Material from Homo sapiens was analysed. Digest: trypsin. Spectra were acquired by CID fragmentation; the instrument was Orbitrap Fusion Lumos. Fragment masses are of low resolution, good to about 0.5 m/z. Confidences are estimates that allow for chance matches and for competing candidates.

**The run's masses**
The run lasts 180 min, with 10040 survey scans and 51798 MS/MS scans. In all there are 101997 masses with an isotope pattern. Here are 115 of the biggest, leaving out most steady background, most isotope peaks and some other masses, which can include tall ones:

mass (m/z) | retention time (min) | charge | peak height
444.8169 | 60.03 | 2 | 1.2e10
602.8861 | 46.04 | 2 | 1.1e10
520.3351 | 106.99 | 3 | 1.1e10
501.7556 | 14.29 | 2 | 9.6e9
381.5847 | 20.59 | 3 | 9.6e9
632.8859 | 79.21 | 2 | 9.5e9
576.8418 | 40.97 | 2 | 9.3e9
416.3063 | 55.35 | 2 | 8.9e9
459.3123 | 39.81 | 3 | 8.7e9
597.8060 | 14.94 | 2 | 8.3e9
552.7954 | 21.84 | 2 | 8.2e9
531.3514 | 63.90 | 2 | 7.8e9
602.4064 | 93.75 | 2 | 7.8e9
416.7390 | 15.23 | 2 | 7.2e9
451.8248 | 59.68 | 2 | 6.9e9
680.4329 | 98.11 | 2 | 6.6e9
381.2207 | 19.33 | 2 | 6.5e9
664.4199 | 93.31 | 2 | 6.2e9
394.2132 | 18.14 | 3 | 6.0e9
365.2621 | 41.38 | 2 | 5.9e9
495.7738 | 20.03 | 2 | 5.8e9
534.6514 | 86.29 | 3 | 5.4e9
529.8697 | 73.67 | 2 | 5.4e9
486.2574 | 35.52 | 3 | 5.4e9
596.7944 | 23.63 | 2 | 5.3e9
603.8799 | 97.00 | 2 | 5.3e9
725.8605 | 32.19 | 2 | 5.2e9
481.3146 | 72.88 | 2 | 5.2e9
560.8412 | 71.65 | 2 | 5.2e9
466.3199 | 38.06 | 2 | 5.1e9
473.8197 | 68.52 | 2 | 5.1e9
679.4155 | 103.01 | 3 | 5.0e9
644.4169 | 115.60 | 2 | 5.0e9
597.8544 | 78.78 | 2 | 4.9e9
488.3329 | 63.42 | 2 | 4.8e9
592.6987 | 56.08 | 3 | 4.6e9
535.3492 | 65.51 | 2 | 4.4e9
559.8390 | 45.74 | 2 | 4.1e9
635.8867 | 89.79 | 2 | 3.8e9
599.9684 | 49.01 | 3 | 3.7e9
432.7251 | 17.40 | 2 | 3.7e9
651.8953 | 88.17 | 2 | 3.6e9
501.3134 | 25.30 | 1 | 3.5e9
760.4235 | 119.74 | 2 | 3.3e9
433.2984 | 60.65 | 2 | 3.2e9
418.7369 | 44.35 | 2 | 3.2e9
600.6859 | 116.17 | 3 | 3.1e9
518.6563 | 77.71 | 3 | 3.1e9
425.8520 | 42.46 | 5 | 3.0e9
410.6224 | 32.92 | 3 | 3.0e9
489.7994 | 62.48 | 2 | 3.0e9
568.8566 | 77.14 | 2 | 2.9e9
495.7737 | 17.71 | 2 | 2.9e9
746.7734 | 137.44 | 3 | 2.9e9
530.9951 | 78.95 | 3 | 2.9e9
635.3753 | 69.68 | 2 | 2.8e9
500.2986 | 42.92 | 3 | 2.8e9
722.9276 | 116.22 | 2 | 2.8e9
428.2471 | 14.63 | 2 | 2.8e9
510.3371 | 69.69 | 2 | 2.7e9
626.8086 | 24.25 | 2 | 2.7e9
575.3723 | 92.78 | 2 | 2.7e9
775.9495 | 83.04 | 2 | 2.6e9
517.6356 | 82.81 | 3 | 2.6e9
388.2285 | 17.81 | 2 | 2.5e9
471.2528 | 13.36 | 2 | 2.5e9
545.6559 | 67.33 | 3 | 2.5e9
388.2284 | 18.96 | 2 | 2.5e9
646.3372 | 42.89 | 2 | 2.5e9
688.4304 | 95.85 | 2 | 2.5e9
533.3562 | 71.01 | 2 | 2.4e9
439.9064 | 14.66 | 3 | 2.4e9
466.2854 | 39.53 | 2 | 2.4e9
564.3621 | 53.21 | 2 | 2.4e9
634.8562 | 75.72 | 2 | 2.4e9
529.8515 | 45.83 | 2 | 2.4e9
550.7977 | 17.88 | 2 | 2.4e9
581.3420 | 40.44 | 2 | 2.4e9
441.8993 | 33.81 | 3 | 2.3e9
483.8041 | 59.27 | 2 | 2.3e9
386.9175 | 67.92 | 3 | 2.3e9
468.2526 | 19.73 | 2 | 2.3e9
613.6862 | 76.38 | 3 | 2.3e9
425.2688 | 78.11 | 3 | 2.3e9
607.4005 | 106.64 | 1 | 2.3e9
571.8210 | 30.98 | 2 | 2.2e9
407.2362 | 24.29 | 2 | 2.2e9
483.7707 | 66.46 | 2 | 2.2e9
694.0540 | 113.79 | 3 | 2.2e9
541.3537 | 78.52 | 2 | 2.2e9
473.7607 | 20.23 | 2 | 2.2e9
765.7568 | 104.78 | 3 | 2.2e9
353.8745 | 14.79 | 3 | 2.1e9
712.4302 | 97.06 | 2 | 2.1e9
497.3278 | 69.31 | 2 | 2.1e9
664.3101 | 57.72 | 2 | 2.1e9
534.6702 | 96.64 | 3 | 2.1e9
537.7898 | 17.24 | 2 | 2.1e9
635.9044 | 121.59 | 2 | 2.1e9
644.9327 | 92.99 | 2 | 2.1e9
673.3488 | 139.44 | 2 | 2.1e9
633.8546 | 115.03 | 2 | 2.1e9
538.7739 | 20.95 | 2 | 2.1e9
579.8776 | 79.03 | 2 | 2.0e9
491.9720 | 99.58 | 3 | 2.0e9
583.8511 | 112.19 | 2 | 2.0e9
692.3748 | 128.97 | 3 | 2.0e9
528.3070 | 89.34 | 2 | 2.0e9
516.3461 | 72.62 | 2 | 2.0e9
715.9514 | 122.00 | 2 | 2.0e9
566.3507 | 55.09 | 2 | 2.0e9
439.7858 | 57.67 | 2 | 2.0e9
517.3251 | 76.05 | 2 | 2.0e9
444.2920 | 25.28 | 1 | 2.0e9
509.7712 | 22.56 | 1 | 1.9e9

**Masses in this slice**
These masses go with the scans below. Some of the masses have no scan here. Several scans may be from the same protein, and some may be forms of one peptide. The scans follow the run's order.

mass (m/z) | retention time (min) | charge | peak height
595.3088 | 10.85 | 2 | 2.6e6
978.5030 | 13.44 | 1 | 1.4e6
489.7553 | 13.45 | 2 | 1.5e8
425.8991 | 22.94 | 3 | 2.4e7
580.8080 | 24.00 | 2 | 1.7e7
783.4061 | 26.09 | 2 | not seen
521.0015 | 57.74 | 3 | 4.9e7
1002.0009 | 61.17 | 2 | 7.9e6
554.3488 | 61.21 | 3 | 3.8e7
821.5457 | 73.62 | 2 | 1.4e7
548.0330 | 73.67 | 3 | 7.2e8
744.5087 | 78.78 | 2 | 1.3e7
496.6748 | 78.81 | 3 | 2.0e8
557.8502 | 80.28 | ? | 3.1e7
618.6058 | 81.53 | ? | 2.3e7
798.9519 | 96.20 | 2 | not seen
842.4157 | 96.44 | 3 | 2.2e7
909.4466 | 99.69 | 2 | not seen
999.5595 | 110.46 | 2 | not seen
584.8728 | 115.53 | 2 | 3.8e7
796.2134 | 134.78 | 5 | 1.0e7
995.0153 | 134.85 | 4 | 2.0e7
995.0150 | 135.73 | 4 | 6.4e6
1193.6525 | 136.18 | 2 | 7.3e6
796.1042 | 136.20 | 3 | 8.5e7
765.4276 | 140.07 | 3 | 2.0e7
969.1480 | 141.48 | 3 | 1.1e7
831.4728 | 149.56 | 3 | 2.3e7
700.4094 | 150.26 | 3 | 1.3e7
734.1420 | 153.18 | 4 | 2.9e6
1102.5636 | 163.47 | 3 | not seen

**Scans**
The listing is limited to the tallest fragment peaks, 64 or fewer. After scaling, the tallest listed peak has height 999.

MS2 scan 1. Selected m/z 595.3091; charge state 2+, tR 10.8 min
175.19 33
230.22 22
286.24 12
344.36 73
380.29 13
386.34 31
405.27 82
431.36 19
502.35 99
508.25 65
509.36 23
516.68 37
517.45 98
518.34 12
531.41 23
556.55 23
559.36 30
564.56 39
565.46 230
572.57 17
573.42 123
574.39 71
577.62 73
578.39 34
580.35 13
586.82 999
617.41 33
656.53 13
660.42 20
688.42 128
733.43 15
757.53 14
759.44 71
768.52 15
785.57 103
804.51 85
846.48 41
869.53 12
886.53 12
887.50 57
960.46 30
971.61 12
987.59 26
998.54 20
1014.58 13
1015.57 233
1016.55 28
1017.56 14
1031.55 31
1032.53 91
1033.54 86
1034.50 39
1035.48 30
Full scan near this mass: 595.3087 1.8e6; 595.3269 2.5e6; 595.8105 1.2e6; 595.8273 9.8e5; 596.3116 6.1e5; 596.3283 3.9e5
Ion assignments: {"175.19": "y1", "344.36": "b1", "502.35": "y4", "531.41": "a3", "559.36": "b3", "688.42": "b4", "846.48": "y7", "869.53": "b6-H2O", "887.50": "b6", "987.59": "a7", "998.54": "b7-NH3", "1015.57": "b7", "1016.55": "b7 isotope"}
Top candidate: (tmt)-NSQEAQQR
Confidence in the match: 99%
Source protein: Centrosome-associated protein CEP250 (CEP250, Q9BV73)

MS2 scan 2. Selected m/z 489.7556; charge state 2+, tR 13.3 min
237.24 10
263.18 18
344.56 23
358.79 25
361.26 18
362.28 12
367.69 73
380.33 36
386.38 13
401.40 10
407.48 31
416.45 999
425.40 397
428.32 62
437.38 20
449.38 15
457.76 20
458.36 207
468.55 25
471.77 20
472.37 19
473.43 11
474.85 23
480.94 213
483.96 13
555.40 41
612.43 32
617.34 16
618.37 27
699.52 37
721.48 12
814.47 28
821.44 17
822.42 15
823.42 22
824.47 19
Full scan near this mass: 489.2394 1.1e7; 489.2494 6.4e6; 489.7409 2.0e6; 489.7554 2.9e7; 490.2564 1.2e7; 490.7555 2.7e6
Ion assignments: {"416.45": "b6++", "480.94": "prec-H2O++", "555.40": "b3-NH3", "612.43": "b4-NH3", "699.52": "b5-NH3", "814.47": "b6-NH3"}
Top candidate: (tmt)-RSVGSDE
Confidence in the match: 90%
Source protein: Translocon-associated protein subunit alpha (SSR1, P43307)

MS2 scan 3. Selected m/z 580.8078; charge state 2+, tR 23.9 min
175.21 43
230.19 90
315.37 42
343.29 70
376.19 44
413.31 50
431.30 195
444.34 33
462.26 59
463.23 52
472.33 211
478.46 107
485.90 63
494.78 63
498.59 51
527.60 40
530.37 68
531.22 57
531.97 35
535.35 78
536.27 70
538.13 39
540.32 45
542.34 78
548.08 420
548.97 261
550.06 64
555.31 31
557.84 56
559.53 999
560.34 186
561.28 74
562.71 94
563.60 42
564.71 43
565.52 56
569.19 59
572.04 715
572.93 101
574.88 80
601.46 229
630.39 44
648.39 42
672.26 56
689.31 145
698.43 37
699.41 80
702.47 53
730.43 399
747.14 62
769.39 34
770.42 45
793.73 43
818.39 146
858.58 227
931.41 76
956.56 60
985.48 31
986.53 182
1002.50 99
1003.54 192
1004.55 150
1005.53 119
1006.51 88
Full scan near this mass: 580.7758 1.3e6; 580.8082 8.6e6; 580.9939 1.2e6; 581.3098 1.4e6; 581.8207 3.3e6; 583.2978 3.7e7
Ion assignments: {"175.21": "y1", "315.37": "a1", "343.29": "b1", "413.31": "y3-H2O", "431.30": "y3", "444.34": "a2", "472.33": "b2", "542.34": "y4-H2O", "560.34": "y4", "561.28": "y4 isotope", "572.04": "prec-H2O++", "601.46": "b3", "672.26": "y5-NH3", "689.31": "y5", "702.47": "a4", "730.43": "b4", "818.39": "y6", "858.58": "b5", "986.53": "b6"}
Top candidate: (tmt)-LEEEQQR
Confidence in the match: 99%
Source protein: Centrosome-associated protein CEP250 (CEP250, Q9BV73) (or a close relative)

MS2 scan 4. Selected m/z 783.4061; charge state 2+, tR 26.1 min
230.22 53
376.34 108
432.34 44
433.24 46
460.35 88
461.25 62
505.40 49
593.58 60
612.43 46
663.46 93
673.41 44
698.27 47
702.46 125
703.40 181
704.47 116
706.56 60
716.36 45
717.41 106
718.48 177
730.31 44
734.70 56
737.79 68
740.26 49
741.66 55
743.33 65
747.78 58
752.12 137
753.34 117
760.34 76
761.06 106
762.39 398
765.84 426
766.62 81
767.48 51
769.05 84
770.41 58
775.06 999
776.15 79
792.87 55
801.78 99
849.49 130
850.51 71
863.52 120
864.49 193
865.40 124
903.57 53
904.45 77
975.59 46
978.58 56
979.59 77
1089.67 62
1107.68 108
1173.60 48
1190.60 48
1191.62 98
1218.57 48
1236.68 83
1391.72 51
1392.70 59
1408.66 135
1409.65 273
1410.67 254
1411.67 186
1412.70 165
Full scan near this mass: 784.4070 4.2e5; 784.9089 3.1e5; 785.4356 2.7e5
Ion assignments: {"376.34": "y1", "432.34": "a2", "460.35": "b2", "505.40": "y2", "663.46": "y4", "717.41": "b4", "849.49": "y6", "850.51": "y6 isotope", "903.57": "b6", "978.58": "y7", "1089.67": "y8-NH3", "1173.60": "b9-NH3", "1190.60": "b9", "1218.57": "y9-NH3"}
Top candidate: (tmt)-TEQEGEASEK(tmt)
Confidence in the match: 99%
Source protein: Zinc finger protein 62 homolog (ZFP62, Q8NB50)

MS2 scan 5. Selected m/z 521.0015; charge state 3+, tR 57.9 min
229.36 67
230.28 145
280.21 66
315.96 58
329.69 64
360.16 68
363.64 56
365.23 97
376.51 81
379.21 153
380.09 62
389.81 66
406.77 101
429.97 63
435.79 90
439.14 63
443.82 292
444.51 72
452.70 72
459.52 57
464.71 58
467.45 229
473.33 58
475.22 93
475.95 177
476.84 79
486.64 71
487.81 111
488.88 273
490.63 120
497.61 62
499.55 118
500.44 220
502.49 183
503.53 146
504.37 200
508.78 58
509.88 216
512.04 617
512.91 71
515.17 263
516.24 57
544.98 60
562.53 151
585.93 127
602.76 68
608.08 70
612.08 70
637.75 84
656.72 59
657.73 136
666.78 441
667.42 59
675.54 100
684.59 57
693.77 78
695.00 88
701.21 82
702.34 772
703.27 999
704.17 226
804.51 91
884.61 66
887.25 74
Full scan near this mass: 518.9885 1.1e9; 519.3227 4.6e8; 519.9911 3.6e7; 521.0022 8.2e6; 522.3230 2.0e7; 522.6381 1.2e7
Ion assignments: {"376.51": "y1", "379.21": "b3++", "487.81": "y7++", "500.44": "b5++", "515.17": "prec-H2O+++", "562.53": "y3", "675.54": "y4", "804.51": "y5"}
Top candidate: (tmt)-K(tmt)AVELGEK(tmt)
Confidence in the match: 90%
Source protein: Ubiquitin carboxyl-terminal hydrolase 7 (USP7, Q93009)

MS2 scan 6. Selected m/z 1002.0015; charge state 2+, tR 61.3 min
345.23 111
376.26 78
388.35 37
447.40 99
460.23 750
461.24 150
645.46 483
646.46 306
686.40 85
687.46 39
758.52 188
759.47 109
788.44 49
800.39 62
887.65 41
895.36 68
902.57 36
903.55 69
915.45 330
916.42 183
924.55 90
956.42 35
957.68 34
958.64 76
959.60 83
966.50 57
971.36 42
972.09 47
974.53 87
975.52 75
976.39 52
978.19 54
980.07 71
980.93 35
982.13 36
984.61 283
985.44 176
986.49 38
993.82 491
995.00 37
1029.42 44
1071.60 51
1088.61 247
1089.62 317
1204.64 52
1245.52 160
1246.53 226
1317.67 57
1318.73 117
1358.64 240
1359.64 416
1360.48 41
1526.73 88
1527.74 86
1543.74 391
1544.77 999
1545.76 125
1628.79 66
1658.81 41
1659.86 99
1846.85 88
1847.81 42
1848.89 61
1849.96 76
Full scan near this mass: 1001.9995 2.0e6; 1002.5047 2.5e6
Ion assignments: {"345.23": "b1", "376.26": "y1", "447.40": "y2", "460.23": "b2", "461.24": "b2 isotope", "645.46": "y4", "686.40": "b4", "687.46": "b4 isotope", "758.52": "y5", "759.47": "y5 isotope", "800.39": "b5", "887.65": "y6", "915.45": "b6", "916.42": "b6 isotope", "957.68": "y7-NH3", "974.53": "y7", "993.82": "prec-NH3++", "1029.42": "b7", "1071.60": "y8-NH3", "1088.61": "y8", "1245.52": "b9", "1317.67": "y10", "1358.64": "b10", "1526.73": "y12-NH3", "1527.74": "y12-NH3 isotope", "1543.74": "y12", "1658.81": "y13"}
Top candidate: (tmt)-DDPENDNSELPTAK(tmt)
Confidence in the match: 99%
Source protein: Ubiquitin carboxyl-terminal hydrolase 7 (USP7, Q93009)

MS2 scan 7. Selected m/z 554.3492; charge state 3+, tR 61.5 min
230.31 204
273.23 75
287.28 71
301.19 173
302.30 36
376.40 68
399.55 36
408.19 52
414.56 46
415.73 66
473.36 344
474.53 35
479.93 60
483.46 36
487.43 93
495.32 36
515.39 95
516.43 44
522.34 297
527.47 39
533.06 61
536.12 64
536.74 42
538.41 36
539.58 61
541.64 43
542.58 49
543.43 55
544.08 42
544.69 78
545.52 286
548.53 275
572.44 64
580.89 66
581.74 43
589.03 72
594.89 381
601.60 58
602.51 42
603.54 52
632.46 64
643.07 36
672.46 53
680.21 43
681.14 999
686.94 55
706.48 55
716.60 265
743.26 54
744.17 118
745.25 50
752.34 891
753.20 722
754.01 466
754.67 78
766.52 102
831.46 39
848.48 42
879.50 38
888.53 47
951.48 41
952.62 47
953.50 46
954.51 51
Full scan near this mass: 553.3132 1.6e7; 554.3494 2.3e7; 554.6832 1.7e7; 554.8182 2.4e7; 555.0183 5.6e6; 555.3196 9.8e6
Ion assignments: {"273.23": "a1", "301.19": "b1", "376.40": "y1", "473.36": "y2", "474.53": "y2 isotope", "479.93": "y4++", "515.39": "y5++", "548.53": "prec-H2O+++", "589.03": "y6++", "594.89": "b7++", "681.14": "y8++", "831.46": "b6"}
Top candidate: (tmt)-APSFAQK(tmt)PK(tmt)
Confidence in the match: 99%
Source protein: Cyclin-G-associated kinase (GAK, O14976)

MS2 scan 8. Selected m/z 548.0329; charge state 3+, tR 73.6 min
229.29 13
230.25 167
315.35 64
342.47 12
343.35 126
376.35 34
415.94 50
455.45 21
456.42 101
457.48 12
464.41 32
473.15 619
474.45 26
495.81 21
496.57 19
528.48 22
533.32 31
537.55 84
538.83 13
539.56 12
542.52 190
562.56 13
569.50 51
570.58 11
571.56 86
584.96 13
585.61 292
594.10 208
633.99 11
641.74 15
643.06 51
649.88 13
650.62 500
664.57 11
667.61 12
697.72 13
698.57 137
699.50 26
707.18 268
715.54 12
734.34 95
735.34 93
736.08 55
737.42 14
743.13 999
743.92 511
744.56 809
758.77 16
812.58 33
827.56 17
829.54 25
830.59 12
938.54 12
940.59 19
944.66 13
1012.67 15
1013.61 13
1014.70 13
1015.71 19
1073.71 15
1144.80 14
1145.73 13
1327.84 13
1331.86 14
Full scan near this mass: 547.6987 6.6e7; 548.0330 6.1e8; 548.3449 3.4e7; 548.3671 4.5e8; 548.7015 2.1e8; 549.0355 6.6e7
Ion assignments: {"315.35": "a1", "343.35": "b1", "376.35": "y1", "415.94": "y3++", "455.45": "y2-H2O", "456.42": "b2", "457.48": "b2 isotope", "473.15": "y4++", "528.48": "y5-H2O++", "537.55": "y5++", "542.52": "prec-H2O+++", "569.50": "b3", "570.58": "b3 isotope", "585.61": "b6++", "594.10": "y6++", "650.62": "y7++", "698.57": "b4", "699.50": "b4 isotope", "812.58": "b5", "944.66": "y4", "1073.71": "y5"}
Top candidate: (tmt)-IIIENK(tmt)PK(tmt)
Confidence in the match: 99%
Source protein: DNA topoisomerase 2-alpha (TOP2A, P11388)

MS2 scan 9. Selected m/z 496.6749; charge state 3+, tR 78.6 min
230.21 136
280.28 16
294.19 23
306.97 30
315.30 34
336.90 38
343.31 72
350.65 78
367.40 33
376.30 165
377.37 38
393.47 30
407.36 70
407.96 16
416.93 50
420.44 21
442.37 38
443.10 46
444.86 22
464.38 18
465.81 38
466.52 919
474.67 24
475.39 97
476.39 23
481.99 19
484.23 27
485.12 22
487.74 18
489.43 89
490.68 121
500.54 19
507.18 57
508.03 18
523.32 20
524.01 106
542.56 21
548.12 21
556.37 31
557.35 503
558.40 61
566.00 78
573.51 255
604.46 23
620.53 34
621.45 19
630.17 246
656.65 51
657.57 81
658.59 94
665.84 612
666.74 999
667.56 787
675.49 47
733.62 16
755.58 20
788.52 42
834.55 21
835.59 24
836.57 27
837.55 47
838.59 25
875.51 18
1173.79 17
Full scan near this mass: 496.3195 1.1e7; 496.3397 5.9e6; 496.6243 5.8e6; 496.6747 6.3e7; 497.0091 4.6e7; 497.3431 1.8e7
Ion assignments: {"315.30": "a1", "343.31": "b1", "367.40": "y2++", "376.30": "y1", "377.37": "y1 isotope", "416.93": "y3++", "442.37": "b2", "466.52": "y4++", "490.68": "prec-H2O+++", "524.01": "y5++", "557.35": "b3", "558.40": "b3 isotope", "573.51": "y6++", "656.65": "b4", "755.58": "b5"}
Top candidate: (tmt)-LVDVVK(tmt)K(tmt)
Confidence in the match: 90%
Competing matches: (tmt)-IVDVVK(tmt)K(tmt) [5%]
These differ only by I and L, which have the same mass.
Source protein: DNA topoisomerase 2-alpha (TOP2A, P11388) (or a close relative)

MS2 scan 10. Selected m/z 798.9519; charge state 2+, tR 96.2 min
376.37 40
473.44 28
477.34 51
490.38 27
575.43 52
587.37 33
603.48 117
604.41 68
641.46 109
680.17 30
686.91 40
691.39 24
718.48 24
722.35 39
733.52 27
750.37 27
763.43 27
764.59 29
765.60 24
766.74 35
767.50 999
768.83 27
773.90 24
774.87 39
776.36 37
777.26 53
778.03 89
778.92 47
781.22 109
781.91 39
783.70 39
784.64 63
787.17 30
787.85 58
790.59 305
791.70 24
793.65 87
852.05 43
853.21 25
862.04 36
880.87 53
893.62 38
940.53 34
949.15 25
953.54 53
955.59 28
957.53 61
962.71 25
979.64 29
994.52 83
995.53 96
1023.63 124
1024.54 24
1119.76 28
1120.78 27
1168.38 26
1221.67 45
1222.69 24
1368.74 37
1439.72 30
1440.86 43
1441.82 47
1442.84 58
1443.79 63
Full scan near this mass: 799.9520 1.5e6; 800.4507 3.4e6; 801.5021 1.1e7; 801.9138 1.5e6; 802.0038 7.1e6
Ion assignments: {"376.37": "y1", "490.38": "y2", "603.48": "y3", "718.48": "y4", "994.52": "b7", "1119.76": "y8", "1221.67": "b9", "1222.69": "b9 isotope"}
Top candidate: (tmt)-TFSNSLDLNK(tmt)
Confidence in the match: 90%
Source protein: Transcription termination factor 1, mitochondrial (MTERF1, Q99551)

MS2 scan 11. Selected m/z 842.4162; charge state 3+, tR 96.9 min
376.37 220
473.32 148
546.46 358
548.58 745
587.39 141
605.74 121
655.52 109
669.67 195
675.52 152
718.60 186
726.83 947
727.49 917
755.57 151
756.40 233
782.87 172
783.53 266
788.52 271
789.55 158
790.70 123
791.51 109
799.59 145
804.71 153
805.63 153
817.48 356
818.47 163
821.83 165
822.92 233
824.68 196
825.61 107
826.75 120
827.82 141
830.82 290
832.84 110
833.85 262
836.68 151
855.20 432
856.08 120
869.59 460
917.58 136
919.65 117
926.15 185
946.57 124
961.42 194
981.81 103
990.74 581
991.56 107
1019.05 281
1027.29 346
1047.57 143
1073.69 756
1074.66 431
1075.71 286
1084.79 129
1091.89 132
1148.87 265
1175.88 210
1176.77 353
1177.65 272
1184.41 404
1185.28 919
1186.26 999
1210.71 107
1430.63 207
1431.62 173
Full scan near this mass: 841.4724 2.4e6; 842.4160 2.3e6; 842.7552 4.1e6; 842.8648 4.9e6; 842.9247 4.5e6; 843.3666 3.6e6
Ion assignments: {"376.37": "y1", "473.32": "b2", "546.46": "y3", "587.39": "b3", "605.74": "y9++", "675.52": "y4", "726.83": "b11++", "755.57": "b12++", "782.87": "y12++", "788.52": "y5", "789.55": "y5 isotope", "817.48": "b5", "818.47": "b5 isotope", "826.75": "y13++", "836.68": "prec-H2O+++", "855.20": "y14++", "869.59": "b14++", "917.58": "y6", "919.65": "y15++", "926.15": "b15++", "961.42": "b7", "990.74": "b16++", "1019.05": "b17++", "1027.29": "y17++", "1073.69": "y8", "1074.66": "y8 isotope", "1091.89": "y18++", "1210.71": "y9"}
Top candidate: (tmt)-NENTEGSPQEDGVELEGLK(tmt) plus a sodium ion in place of a proton (+21.982 Da), site not determined
Confidence in the match: 90%
Source protein: DNA topoisomerase 2-alpha (TOP2A, P11388)

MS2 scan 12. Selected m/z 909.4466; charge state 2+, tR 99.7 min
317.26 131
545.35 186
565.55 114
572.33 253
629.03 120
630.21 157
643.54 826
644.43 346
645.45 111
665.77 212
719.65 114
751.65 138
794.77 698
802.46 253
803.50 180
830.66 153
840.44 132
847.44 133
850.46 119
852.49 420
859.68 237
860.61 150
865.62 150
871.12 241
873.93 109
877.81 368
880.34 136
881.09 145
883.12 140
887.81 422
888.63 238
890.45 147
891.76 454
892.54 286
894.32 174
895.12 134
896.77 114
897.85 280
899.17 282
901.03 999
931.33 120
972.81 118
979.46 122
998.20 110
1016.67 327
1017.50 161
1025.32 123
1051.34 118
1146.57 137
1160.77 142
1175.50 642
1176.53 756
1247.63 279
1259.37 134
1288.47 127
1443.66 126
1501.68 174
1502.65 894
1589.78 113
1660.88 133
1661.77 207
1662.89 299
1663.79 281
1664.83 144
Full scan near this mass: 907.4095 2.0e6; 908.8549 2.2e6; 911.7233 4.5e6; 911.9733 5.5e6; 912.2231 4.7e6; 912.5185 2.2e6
Ion assignments: {"317.26": "b1", "545.35": "b3", "643.54": "y7", "644.43": "y7 isotope", "751.65": "y14++", "802.46": "b5", "887.81": "y9", "888.63": "y9 isotope", "931.33": "b6", "1016.67": "y10", "1017.50": "y10 isotope", "1175.50": "b8", "1501.68": "y14"}
Top candidate: (tmt)-SPMQEEEDLAAGVGR
Confidence in the match: 90%
Source protein: Ubiquitin carboxyl-terminal hydrolase BAP1 (BAP1, Q92560)

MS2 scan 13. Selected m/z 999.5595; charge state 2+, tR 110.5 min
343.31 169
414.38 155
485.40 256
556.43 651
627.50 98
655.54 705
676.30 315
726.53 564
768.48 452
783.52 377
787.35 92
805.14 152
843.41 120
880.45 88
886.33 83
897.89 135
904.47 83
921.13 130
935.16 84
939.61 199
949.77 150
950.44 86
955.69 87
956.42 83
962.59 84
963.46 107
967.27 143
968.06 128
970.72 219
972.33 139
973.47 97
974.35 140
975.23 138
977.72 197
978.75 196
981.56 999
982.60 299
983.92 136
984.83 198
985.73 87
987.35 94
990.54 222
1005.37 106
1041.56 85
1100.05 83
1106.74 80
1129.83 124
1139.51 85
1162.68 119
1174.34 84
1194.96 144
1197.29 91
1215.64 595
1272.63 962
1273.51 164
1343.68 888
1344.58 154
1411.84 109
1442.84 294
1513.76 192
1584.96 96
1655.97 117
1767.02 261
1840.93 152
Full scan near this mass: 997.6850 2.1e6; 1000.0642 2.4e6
Ion assignments: {"343.31": "b1", "414.38": "b2", "485.40": "b3", "556.43": "b4", "627.50": "a5", "655.54": "b5", "726.53": "b6", "783.52": "b7", "787.35": "y8-NH3", "880.45": "b8", "990.54": "prec-H2O++", "1215.64": "y13", "1272.63": "y14", "1273.51": "y14 isotope", "1343.68": "y15", "1344.58": "y15 isotope", "1411.84": "a15", "1442.84": "y16", "1513.76": "y17", "1584.96": "y18", "1655.97": "y19", "1767.02": "b18"}
Top candidate: (tmt)-LAAAVAGPGGLSGSTLVDGR
Confidence in the match: 99%
Source protein: Ubiquitin carboxyl-terminal hydrolase 24 (USP24, Q9UPU5)

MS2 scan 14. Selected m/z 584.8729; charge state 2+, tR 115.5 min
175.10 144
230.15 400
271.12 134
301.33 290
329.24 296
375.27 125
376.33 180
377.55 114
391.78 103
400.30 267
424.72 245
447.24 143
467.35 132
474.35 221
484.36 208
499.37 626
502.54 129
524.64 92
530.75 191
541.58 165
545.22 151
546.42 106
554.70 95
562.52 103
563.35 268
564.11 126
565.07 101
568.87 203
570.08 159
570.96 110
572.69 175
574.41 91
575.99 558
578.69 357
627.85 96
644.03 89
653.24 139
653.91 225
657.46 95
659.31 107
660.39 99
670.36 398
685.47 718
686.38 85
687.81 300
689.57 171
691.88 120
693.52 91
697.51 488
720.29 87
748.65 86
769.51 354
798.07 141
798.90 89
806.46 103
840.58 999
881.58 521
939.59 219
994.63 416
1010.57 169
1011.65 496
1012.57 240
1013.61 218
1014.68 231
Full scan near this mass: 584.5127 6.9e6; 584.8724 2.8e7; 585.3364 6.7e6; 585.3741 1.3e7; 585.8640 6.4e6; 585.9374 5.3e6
Ion assignments: {"175.10": "y1", "301.33": "a1", "329.24": "b1", "400.30": "b2", "467.35": "y4-NH3", "484.36": "y4", "499.37": "b3", "575.99": "prec-H2O++", "657.46": "a4", "670.36": "y5", "685.47": "b4", "686.38": "b4 isotope", "769.51": "y6", "840.58": "y7", "881.58": "b6", "994.63": "b7"}
Top candidate: (tmt)-VAVWPVLR
Confidence in the match: 99%
Source protein: ATPase family gene 2 protein homolog B (AFG2B, Q9BVQ7)

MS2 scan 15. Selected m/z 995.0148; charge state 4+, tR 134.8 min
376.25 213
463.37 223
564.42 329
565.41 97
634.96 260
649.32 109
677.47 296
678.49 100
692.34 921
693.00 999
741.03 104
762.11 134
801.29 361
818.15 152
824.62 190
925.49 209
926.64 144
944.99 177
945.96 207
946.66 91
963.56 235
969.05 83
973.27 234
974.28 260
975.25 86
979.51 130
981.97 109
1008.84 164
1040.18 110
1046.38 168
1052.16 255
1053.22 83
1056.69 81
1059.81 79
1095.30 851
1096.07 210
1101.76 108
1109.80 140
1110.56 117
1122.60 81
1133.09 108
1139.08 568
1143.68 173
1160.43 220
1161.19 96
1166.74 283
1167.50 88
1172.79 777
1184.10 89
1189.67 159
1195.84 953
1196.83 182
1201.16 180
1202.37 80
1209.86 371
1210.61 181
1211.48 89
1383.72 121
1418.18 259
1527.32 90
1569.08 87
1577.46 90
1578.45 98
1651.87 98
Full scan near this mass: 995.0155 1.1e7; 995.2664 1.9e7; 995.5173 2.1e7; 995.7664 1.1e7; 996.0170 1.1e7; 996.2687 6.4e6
Ion assignments: {"376.25": "y1", "463.37": "y2", "564.42": "y3", "565.41": "y3 isotope", "634.96": "b7++", "677.47": "y4", "678.49": "y4 isotope", "692.34": "b8++", "741.03": "b9++", "818.15": "b11++", "824.62": "y5", "925.49": "y6", "926.64": "y6 isotope", "973.27": "b14++ or y16-NH3++", "981.97": "y16++", "1008.84": "b15++", "1056.69": "y7", "1109.80": "b17++", "1143.68": "y8", "1160.43": "b18++", "1209.86": "b19++", "1383.72": "b8", "1577.46": "b26++"}
Top candidate: (tmt)-K(tmt)FGNSEFDPPGPNVATTTVSDDVSMTFITSK(tmt)
Confidence in the match: 99%
Source protein: Eukaryotic translation initiation factor 3 subunit G (EIF3G, O75821)

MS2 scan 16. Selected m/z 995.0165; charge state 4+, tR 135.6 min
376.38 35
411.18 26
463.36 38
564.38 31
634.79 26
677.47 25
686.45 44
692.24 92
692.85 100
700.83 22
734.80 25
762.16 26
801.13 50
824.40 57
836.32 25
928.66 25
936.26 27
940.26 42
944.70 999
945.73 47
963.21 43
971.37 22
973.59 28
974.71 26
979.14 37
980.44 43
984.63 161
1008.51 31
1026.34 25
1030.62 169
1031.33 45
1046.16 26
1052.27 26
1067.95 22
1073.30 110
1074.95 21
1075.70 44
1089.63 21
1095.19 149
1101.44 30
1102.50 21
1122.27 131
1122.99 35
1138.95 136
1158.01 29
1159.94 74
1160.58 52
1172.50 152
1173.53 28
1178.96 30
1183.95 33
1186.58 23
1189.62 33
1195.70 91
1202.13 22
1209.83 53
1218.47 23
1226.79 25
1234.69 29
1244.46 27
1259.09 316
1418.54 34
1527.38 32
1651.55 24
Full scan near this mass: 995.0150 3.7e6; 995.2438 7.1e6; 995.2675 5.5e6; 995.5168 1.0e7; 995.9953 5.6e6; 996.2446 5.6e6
The same precursor as scan 15. Recurring here: scan 15's b19++, y1, y3, y4 and y5.
Ion assignments: {"376.38": "y1", "564.38": "y3", "677.47": "y4", "692.85": "b8++", "824.40": "y5", "1172.50": "y20++", "1209.83": "b19++"}
Top candidate: (tmt)-K(tmt)FGNSEFDPPGPNVATTTVSDDVSMTFITSK(tmt)
Confidence in the match: 90%
Source protein: Eukaryotic translation initiation factor 3 subunit G (EIF3G, O75821)

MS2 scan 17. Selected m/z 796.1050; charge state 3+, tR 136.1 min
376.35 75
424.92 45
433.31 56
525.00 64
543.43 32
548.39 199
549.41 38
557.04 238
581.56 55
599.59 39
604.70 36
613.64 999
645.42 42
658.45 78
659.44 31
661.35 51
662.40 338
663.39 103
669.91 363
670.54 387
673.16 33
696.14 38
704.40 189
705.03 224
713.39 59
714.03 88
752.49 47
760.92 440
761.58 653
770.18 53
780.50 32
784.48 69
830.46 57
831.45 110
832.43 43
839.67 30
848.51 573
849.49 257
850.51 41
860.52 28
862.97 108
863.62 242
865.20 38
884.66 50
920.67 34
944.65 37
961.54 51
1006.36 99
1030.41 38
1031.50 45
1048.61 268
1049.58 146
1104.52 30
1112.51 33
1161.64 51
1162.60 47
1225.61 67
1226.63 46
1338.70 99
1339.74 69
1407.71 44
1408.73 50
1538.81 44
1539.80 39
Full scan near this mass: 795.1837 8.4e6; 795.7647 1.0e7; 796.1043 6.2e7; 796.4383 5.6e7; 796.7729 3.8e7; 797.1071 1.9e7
Ion assignments: {"376.35": "y1", "424.92": "y5++", "433.31": "y2", "525.00": "y7++", "543.43": "b3", "548.39": "y3", "549.41": "y3 isotope", "557.04": "b8++", "581.56": "y8++", "613.64": "b9++", "645.42": "y4-NH3", "658.45": "b4", "659.44": "b4 isotope", "662.40": "y4", "663.39": "y4 isotope", "669.91": "b10++", "704.40": "b11-H2O++", "713.39": "b11++", "760.92": "b12-H2O++", "770.18": "b12++", "830.46": "y5-H2O", "831.45": "y5-NH3", "832.43": "y5-NH3 isotope", "848.51": "y5", "849.49": "y5 isotope", "862.97": "b13++", "865.20": "y13++", "884.66": "b6", "961.54": "y6", "1006.36": "b16++", "1048.61": "y7", "1049.58": "y7 isotope", "1112.51": "b8", "1161.64": "y8", "1225.61": "b9", "1226.63": "b9 isotope", "1338.70": "b10", "1339.74": "b10 isotope", "1538.81": "b12", "1539.80": "b12 isotope"}
Top candidate: (tmt)-VTIDPENNLISIWNN(deam)GK(tmt)
Confidence in the match: 95%
Source protein: DNA topoisomerase 2-alpha (TOP2A, P11388)

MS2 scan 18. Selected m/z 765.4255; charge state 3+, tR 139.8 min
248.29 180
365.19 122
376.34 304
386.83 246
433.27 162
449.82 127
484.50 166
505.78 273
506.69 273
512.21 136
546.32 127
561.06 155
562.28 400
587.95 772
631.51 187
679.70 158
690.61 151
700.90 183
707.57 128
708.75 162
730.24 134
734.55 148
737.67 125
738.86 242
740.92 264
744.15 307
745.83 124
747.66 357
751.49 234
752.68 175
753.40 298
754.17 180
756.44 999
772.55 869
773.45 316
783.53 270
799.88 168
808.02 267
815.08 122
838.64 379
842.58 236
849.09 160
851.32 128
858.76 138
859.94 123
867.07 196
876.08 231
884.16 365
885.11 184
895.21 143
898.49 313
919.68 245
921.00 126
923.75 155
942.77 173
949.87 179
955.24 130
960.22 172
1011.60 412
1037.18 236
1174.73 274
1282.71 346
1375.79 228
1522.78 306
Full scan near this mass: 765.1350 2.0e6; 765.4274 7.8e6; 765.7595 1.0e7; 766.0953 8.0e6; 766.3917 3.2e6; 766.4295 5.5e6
Ion assignments: {"376.34": "y1", "386.83": "y5++", "561.06": "y8++", "562.28": "y3", "587.95": "b8++", "631.51": "b9++", "679.70": "b10-H2O++", "747.66": "y11-H2O++", "756.44": "y11++", "772.55": "y5", "773.45": "y5 isotope", "783.53": "b5", "867.07": "b13++", "898.49": "b6", "919.68": "y6", "960.22": "b15++", "1011.60": "b7", "1174.73": "b8", "1375.79": "b10", "1522.78": "b11"}
Top candidate: (tmt)-TPEIIDLYSNFPIGEK(tmt)
Confidence in the match: 99%
Source protein: Cyclin-G-associated kinase (GAK, O14976)

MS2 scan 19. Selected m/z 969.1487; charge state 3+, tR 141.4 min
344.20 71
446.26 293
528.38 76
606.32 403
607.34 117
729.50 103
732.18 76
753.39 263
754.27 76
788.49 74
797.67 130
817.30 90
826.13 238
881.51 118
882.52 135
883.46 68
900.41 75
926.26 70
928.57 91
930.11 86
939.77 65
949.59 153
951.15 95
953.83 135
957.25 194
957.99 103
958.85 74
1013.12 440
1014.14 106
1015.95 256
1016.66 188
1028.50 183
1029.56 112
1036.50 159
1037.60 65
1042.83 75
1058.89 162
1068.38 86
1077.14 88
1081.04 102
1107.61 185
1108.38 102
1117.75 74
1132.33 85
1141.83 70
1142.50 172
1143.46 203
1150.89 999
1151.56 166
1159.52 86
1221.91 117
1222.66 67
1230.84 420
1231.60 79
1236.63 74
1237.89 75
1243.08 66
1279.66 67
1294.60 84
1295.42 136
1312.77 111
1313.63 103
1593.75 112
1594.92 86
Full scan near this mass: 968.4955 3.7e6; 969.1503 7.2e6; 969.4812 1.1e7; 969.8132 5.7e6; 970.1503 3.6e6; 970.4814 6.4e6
Ion assignments: {"344.20": "b1", "446.26": "y4", "528.38": "b3", "606.32": "y5", "607.34": "y5 isotope", "729.50": "b6", "753.39": "y6", "754.27": "y6 isotope", "788.49": "b14-H2O++", "797.67": "b14++", "826.13": "b15++", "881.51": "y7", "882.52": "b16++", "939.77": "b17++", "1013.12": "b18++", "1028.50": "y8", "1029.56": "y8 isotope", "1036.50": "b9", "1037.60": "b9 isotope", "1077.14": "b19++", "1117.75": "y20++", "1141.83": "b20-H2O++", "1142.50": "y9", "1150.89": "b20++", "1221.91": "b21-H2O++", "1230.84": "b21++", "1236.63": "b11", "1294.60": "y11-H2O", "1312.77": "y11", "1313.63": "y11 isotope", "1593.75": "b14", "1594.92": "b14 isotope"}
Top candidate: (tmt)-NPSGSGPPLSIEDLGLNFQFC(cam)PSSR
Confidence in the match: 99%
Source protein: E3 ubiquitin-protein ligase HECTD1 (HECTD1, Q9ULT8)

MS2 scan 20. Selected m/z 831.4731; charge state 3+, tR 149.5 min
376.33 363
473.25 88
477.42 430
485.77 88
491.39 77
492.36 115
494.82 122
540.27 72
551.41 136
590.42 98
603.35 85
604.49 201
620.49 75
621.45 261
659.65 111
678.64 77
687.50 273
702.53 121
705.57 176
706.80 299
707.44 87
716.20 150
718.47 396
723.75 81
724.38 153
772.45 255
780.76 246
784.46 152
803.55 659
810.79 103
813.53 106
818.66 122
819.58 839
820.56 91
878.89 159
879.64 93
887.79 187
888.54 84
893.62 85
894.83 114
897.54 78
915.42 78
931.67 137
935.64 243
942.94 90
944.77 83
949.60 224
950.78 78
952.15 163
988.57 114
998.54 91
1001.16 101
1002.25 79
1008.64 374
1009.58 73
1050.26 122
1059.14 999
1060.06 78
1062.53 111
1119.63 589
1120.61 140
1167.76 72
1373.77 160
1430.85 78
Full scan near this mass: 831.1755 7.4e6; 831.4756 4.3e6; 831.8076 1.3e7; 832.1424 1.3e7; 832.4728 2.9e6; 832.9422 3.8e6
Ion assignments: {"376.33": "y1", "477.42": "y2", "590.42": "y3", "603.35": "b3", "659.65": "b10++", "678.64": "y10-H2O++", "687.50": "y10++ or y4-H2O", "702.53": "b4", "705.57": "y4", "716.20": "b11++", "772.45": "b12++", "803.55": "y12++", "887.79": "b6 or y14-NH3++", "894.83": "b14++", "931.67": "y6-H2O", "949.60": "y6", "950.78": "y6 isotope", "952.15": "b15++", "988.57": "b7", "1008.64": "b16++", "1062.53": "y7", "1119.63": "b8", "1120.61": "b8 isotope", "1373.77": "y10", "1430.85": "b11"}
Top candidate: (tmt)-FLLVGQTMPTLLDEDLTK(tmt)
Confidence in the match: 99%
Source protein: Ubiquitin carboxyl-terminal hydrolase 24 (USP24, Q9UPU5)

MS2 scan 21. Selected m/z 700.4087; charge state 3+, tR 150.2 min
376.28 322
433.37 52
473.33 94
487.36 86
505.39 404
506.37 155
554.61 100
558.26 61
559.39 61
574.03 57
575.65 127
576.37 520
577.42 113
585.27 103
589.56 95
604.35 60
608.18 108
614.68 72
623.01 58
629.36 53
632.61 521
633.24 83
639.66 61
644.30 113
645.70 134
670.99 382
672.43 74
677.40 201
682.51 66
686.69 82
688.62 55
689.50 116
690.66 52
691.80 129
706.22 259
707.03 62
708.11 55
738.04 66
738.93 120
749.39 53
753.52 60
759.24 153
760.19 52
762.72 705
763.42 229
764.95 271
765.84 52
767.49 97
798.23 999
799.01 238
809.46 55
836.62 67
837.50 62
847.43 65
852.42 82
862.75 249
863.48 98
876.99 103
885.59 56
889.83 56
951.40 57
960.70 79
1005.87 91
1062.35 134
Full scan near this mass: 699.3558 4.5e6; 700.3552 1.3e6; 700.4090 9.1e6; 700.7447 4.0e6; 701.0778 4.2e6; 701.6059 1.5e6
Ion assignments: {"376.28": "y1", "487.36": "y2-H2O", "505.39": "y2", "506.37": "y2 isotope", "559.39": "y3-NH3", "576.37": "y3", "577.42": "y3 isotope", "589.56": "b3", "632.61": "b9++", "672.43": "y4-NH3", "689.50": "y4", "690.66": "y4 isotope", "706.22": "b10++", "762.72": "b11++", "798.23": "b12++", "836.62": "y5", "862.75": "b13++"}
Top candidate: (tmt)-FVLSYPDVIFLAEK(tmt)
Confidence in the match: 90%
Source protein: Transcription termination factor 1, mitochondrial (MTERF1, Q99551)

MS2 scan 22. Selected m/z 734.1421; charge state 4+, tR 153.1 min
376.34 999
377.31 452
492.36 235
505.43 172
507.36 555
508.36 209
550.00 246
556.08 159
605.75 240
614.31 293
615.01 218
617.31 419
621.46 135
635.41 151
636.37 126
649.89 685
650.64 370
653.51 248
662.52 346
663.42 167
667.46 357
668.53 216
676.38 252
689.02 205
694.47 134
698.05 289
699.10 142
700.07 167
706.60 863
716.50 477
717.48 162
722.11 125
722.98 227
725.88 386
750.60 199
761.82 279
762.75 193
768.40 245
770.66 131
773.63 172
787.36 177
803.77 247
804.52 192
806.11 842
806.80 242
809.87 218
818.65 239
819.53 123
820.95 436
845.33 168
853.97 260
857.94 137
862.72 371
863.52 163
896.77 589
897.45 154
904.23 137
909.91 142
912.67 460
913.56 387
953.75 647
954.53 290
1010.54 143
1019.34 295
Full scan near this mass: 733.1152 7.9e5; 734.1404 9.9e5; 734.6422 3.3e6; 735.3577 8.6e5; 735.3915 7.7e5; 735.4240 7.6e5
Ion assignments: {"376.34": "y1", "507.36": "y2", "508.36": "y2 isotope", "662.52": "y9++", "667.46": "y3", "706.60": "b10++", "768.40": "y4", "770.66": "b11++", "806.11": "b12++", "818.65": "y12++", "862.72": "b13++", "897.45": "y5", "912.67": "b6", "953.75": "b15-H2O++", "1010.54": "y6", "1019.34": "b16++"}
Top candidate: (tmt)-IQSPQEWEAIQALTVLETC(cam)MK(tmt)
Confidence in the match: 99%
Source protein: ADP-ribosylation factor-binding protein GGA1 (GGA1, Q9UJY5)

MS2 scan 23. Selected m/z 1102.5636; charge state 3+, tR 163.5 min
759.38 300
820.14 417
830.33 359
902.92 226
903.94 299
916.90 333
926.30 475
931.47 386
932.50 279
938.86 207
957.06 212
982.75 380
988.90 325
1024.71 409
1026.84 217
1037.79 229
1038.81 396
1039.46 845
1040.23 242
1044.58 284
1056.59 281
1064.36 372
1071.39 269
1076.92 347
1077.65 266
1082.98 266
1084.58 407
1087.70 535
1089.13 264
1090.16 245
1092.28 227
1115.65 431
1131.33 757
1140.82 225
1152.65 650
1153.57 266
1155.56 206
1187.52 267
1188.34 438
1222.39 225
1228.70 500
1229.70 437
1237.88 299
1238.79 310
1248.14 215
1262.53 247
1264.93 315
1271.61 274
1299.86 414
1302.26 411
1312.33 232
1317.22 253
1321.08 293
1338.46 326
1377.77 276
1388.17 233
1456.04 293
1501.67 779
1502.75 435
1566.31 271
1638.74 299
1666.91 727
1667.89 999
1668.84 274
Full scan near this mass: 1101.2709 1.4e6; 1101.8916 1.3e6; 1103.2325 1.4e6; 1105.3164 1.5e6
Ion assignments: {"759.38": "y7", "820.14": "b12++", "830.33": "y8", "902.92": "y17++", "926.30": "b14++", "931.47": "y9", "932.50": "y9 isotope", "982.75": "b15++", "1039.46": "b16++", "1044.58": "y10", "1076.92": "y20++", "1115.65": "y11", "1131.33": "b18++", "1152.65": "b8", "1153.57": "b8 isotope", "1187.52": "b19++", "1228.70": "y12", "1229.70": "y12 isotope", "1302.26": "b22++", "1317.22": "y24++", "1388.17": "b24++", "1501.67": "b11 or b26++", "1638.74": "b12", "1666.91": "y16"}
Top candidate: (tmt)-SLLEMYADFMAHPDLLLAITAGATPEER at M+1
Confidence in the match: 99%
Source protein: Oxysterol-binding protein-related protein 10 (OSBPL10, Q9BXB5)

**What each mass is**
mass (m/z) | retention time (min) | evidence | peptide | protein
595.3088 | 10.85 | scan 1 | (tmt)-NSQEAQQR | CEP250
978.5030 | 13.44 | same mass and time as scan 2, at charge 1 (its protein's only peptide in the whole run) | (tmt)-RSVGSDE | SSR1 (rests on one peptide)
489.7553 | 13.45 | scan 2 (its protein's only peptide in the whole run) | (tmt)-RSVGSDE | SSR1 (rests on one peptide)
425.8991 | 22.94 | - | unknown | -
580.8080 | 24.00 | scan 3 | (tmt)-LEEEQQR | CEP250 (or a close relative)
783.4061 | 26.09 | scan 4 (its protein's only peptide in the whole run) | (tmt)-TEQEGEASEK(tmt) | ZFP62 (rests on one peptide)
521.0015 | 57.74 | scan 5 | (tmt)-K(tmt)AVELGEK(tmt) | USP7
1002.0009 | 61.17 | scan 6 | (tmt)-DDPENDNSELPTAK(tmt) | USP7
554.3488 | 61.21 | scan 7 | (tmt)-APSFAQK(tmt)PK(tmt) | GAK
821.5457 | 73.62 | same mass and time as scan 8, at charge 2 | (tmt)-IIIENK(tmt)PK(tmt) | TOP2A
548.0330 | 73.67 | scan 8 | (tmt)-IIIENK(tmt)PK(tmt) | TOP2A
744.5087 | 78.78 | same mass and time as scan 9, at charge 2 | (tmt)-LVDVVK(tmt)K(tmt) | TOP2A (or a close relative)
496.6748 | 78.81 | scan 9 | (tmt)-LVDVVK(tmt)K(tmt) | TOP2A (or a close relative)
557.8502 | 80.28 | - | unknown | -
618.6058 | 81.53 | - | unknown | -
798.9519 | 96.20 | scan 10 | (tmt)-TFSNSLDLNK(tmt) | MTERF1
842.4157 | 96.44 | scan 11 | (tmt)-NENTEGSPQEDGVELEGLK(tmt) with a sodium ion in place of a proton (+21.982 Da); the site is not settled | TOP2A
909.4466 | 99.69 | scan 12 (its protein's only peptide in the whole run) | (tmt)-SPMQEEEDLAAGVGR | BAP1 (rests on one peptide)
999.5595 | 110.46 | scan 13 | (tmt)-LAAAVAGPGGLSGSTLVDGR | USP24
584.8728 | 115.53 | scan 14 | (tmt)-VAVWPVLR | AFG2B
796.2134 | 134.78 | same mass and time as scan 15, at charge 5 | (tmt)-K(tmt)FGNSEFDPPGPNVATTTVSDDVSMTFITSK(tmt) | EIF3G
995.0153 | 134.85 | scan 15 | (tmt)-K(tmt)FGNSEFDPPGPNVATTTVSDDVSMTFITSK(tmt) | EIF3G
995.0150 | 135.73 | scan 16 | (tmt)-K(tmt)FGNSEFDPPGPNVATTTVSDDVSMTFITSK(tmt) | EIF3G
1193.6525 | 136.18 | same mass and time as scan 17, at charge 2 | (tmt)-VTIDPENNLISIWNN(deam)GK(tmt) | TOP2A
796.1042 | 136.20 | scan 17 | (tmt)-VTIDPENNLISIWNN(deam)GK(tmt) | TOP2A
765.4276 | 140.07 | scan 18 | (tmt)-TPEIIDLYSNFPIGEK(tmt) | GAK
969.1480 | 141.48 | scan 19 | (tmt)-NPSGSGPPLSIEDLGLNFQFC(cam)PSSR | HECTD1
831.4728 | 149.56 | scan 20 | (tmt)-FLLVGQTMPTLLDEDLTK(tmt) | USP24
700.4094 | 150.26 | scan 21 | (tmt)-FVLSYPDVIFLAEK(tmt) | MTERF1
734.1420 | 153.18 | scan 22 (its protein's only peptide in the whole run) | (tmt)-IQSPQEWEAIQALTVLETC(cam)MK(tmt) | GGA1 (rests on one peptide)
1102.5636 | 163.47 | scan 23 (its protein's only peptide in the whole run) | (tmt)-SLLEMYADFMAHPDLLLAITAGATPEER at M+1 | OSBPL10 (rests on one peptide)

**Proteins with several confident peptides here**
- Scans 1 and 3: 2 peptides of Centrosome-associated protein CEP250 (CEP250, Q9BV73). These scans cover residues 44-51 and 103-109 of its 2442 residues. 1 of the peptides could also come from a close relative.
- Scans 5 and 6: 2 peptides of Ubiquitin carboxyl-terminal hydrolase 7 (USP7, Q93009). These scans cover residues 771-784 and 927-934 of its 1102 residues.
- Scans 7 and 18: 2 peptides of Cyclin-G-associated kinase (GAK, O14976). These scans cover residues 228-243 and 1166-1174 of its 1311 residues.
- Scans 8, 9, 11 and 17: 4 peptides of DNA topoisomerase 2-alpha (TOP2A, P11388). These scans cover residues 107-123, 337-343, 1063-1070 and 1241-1259 of its 1531 residues. 1 of the peptides could also come from a close relative.
- Scans 10 and 21: 2 peptides of Transcription termination factor 1, mitochondrial (MTERF1, Q99551). These scans cover residues 203-212 and 313-326 of its 399 residues.
- Scans 13 and 20: 2 peptides of Ubiquitin carboxyl-terminal hydrolase 24 (USP24, Q9UPU5). These scans cover residues 682-701 and 1245-1262 of its 2620 residues.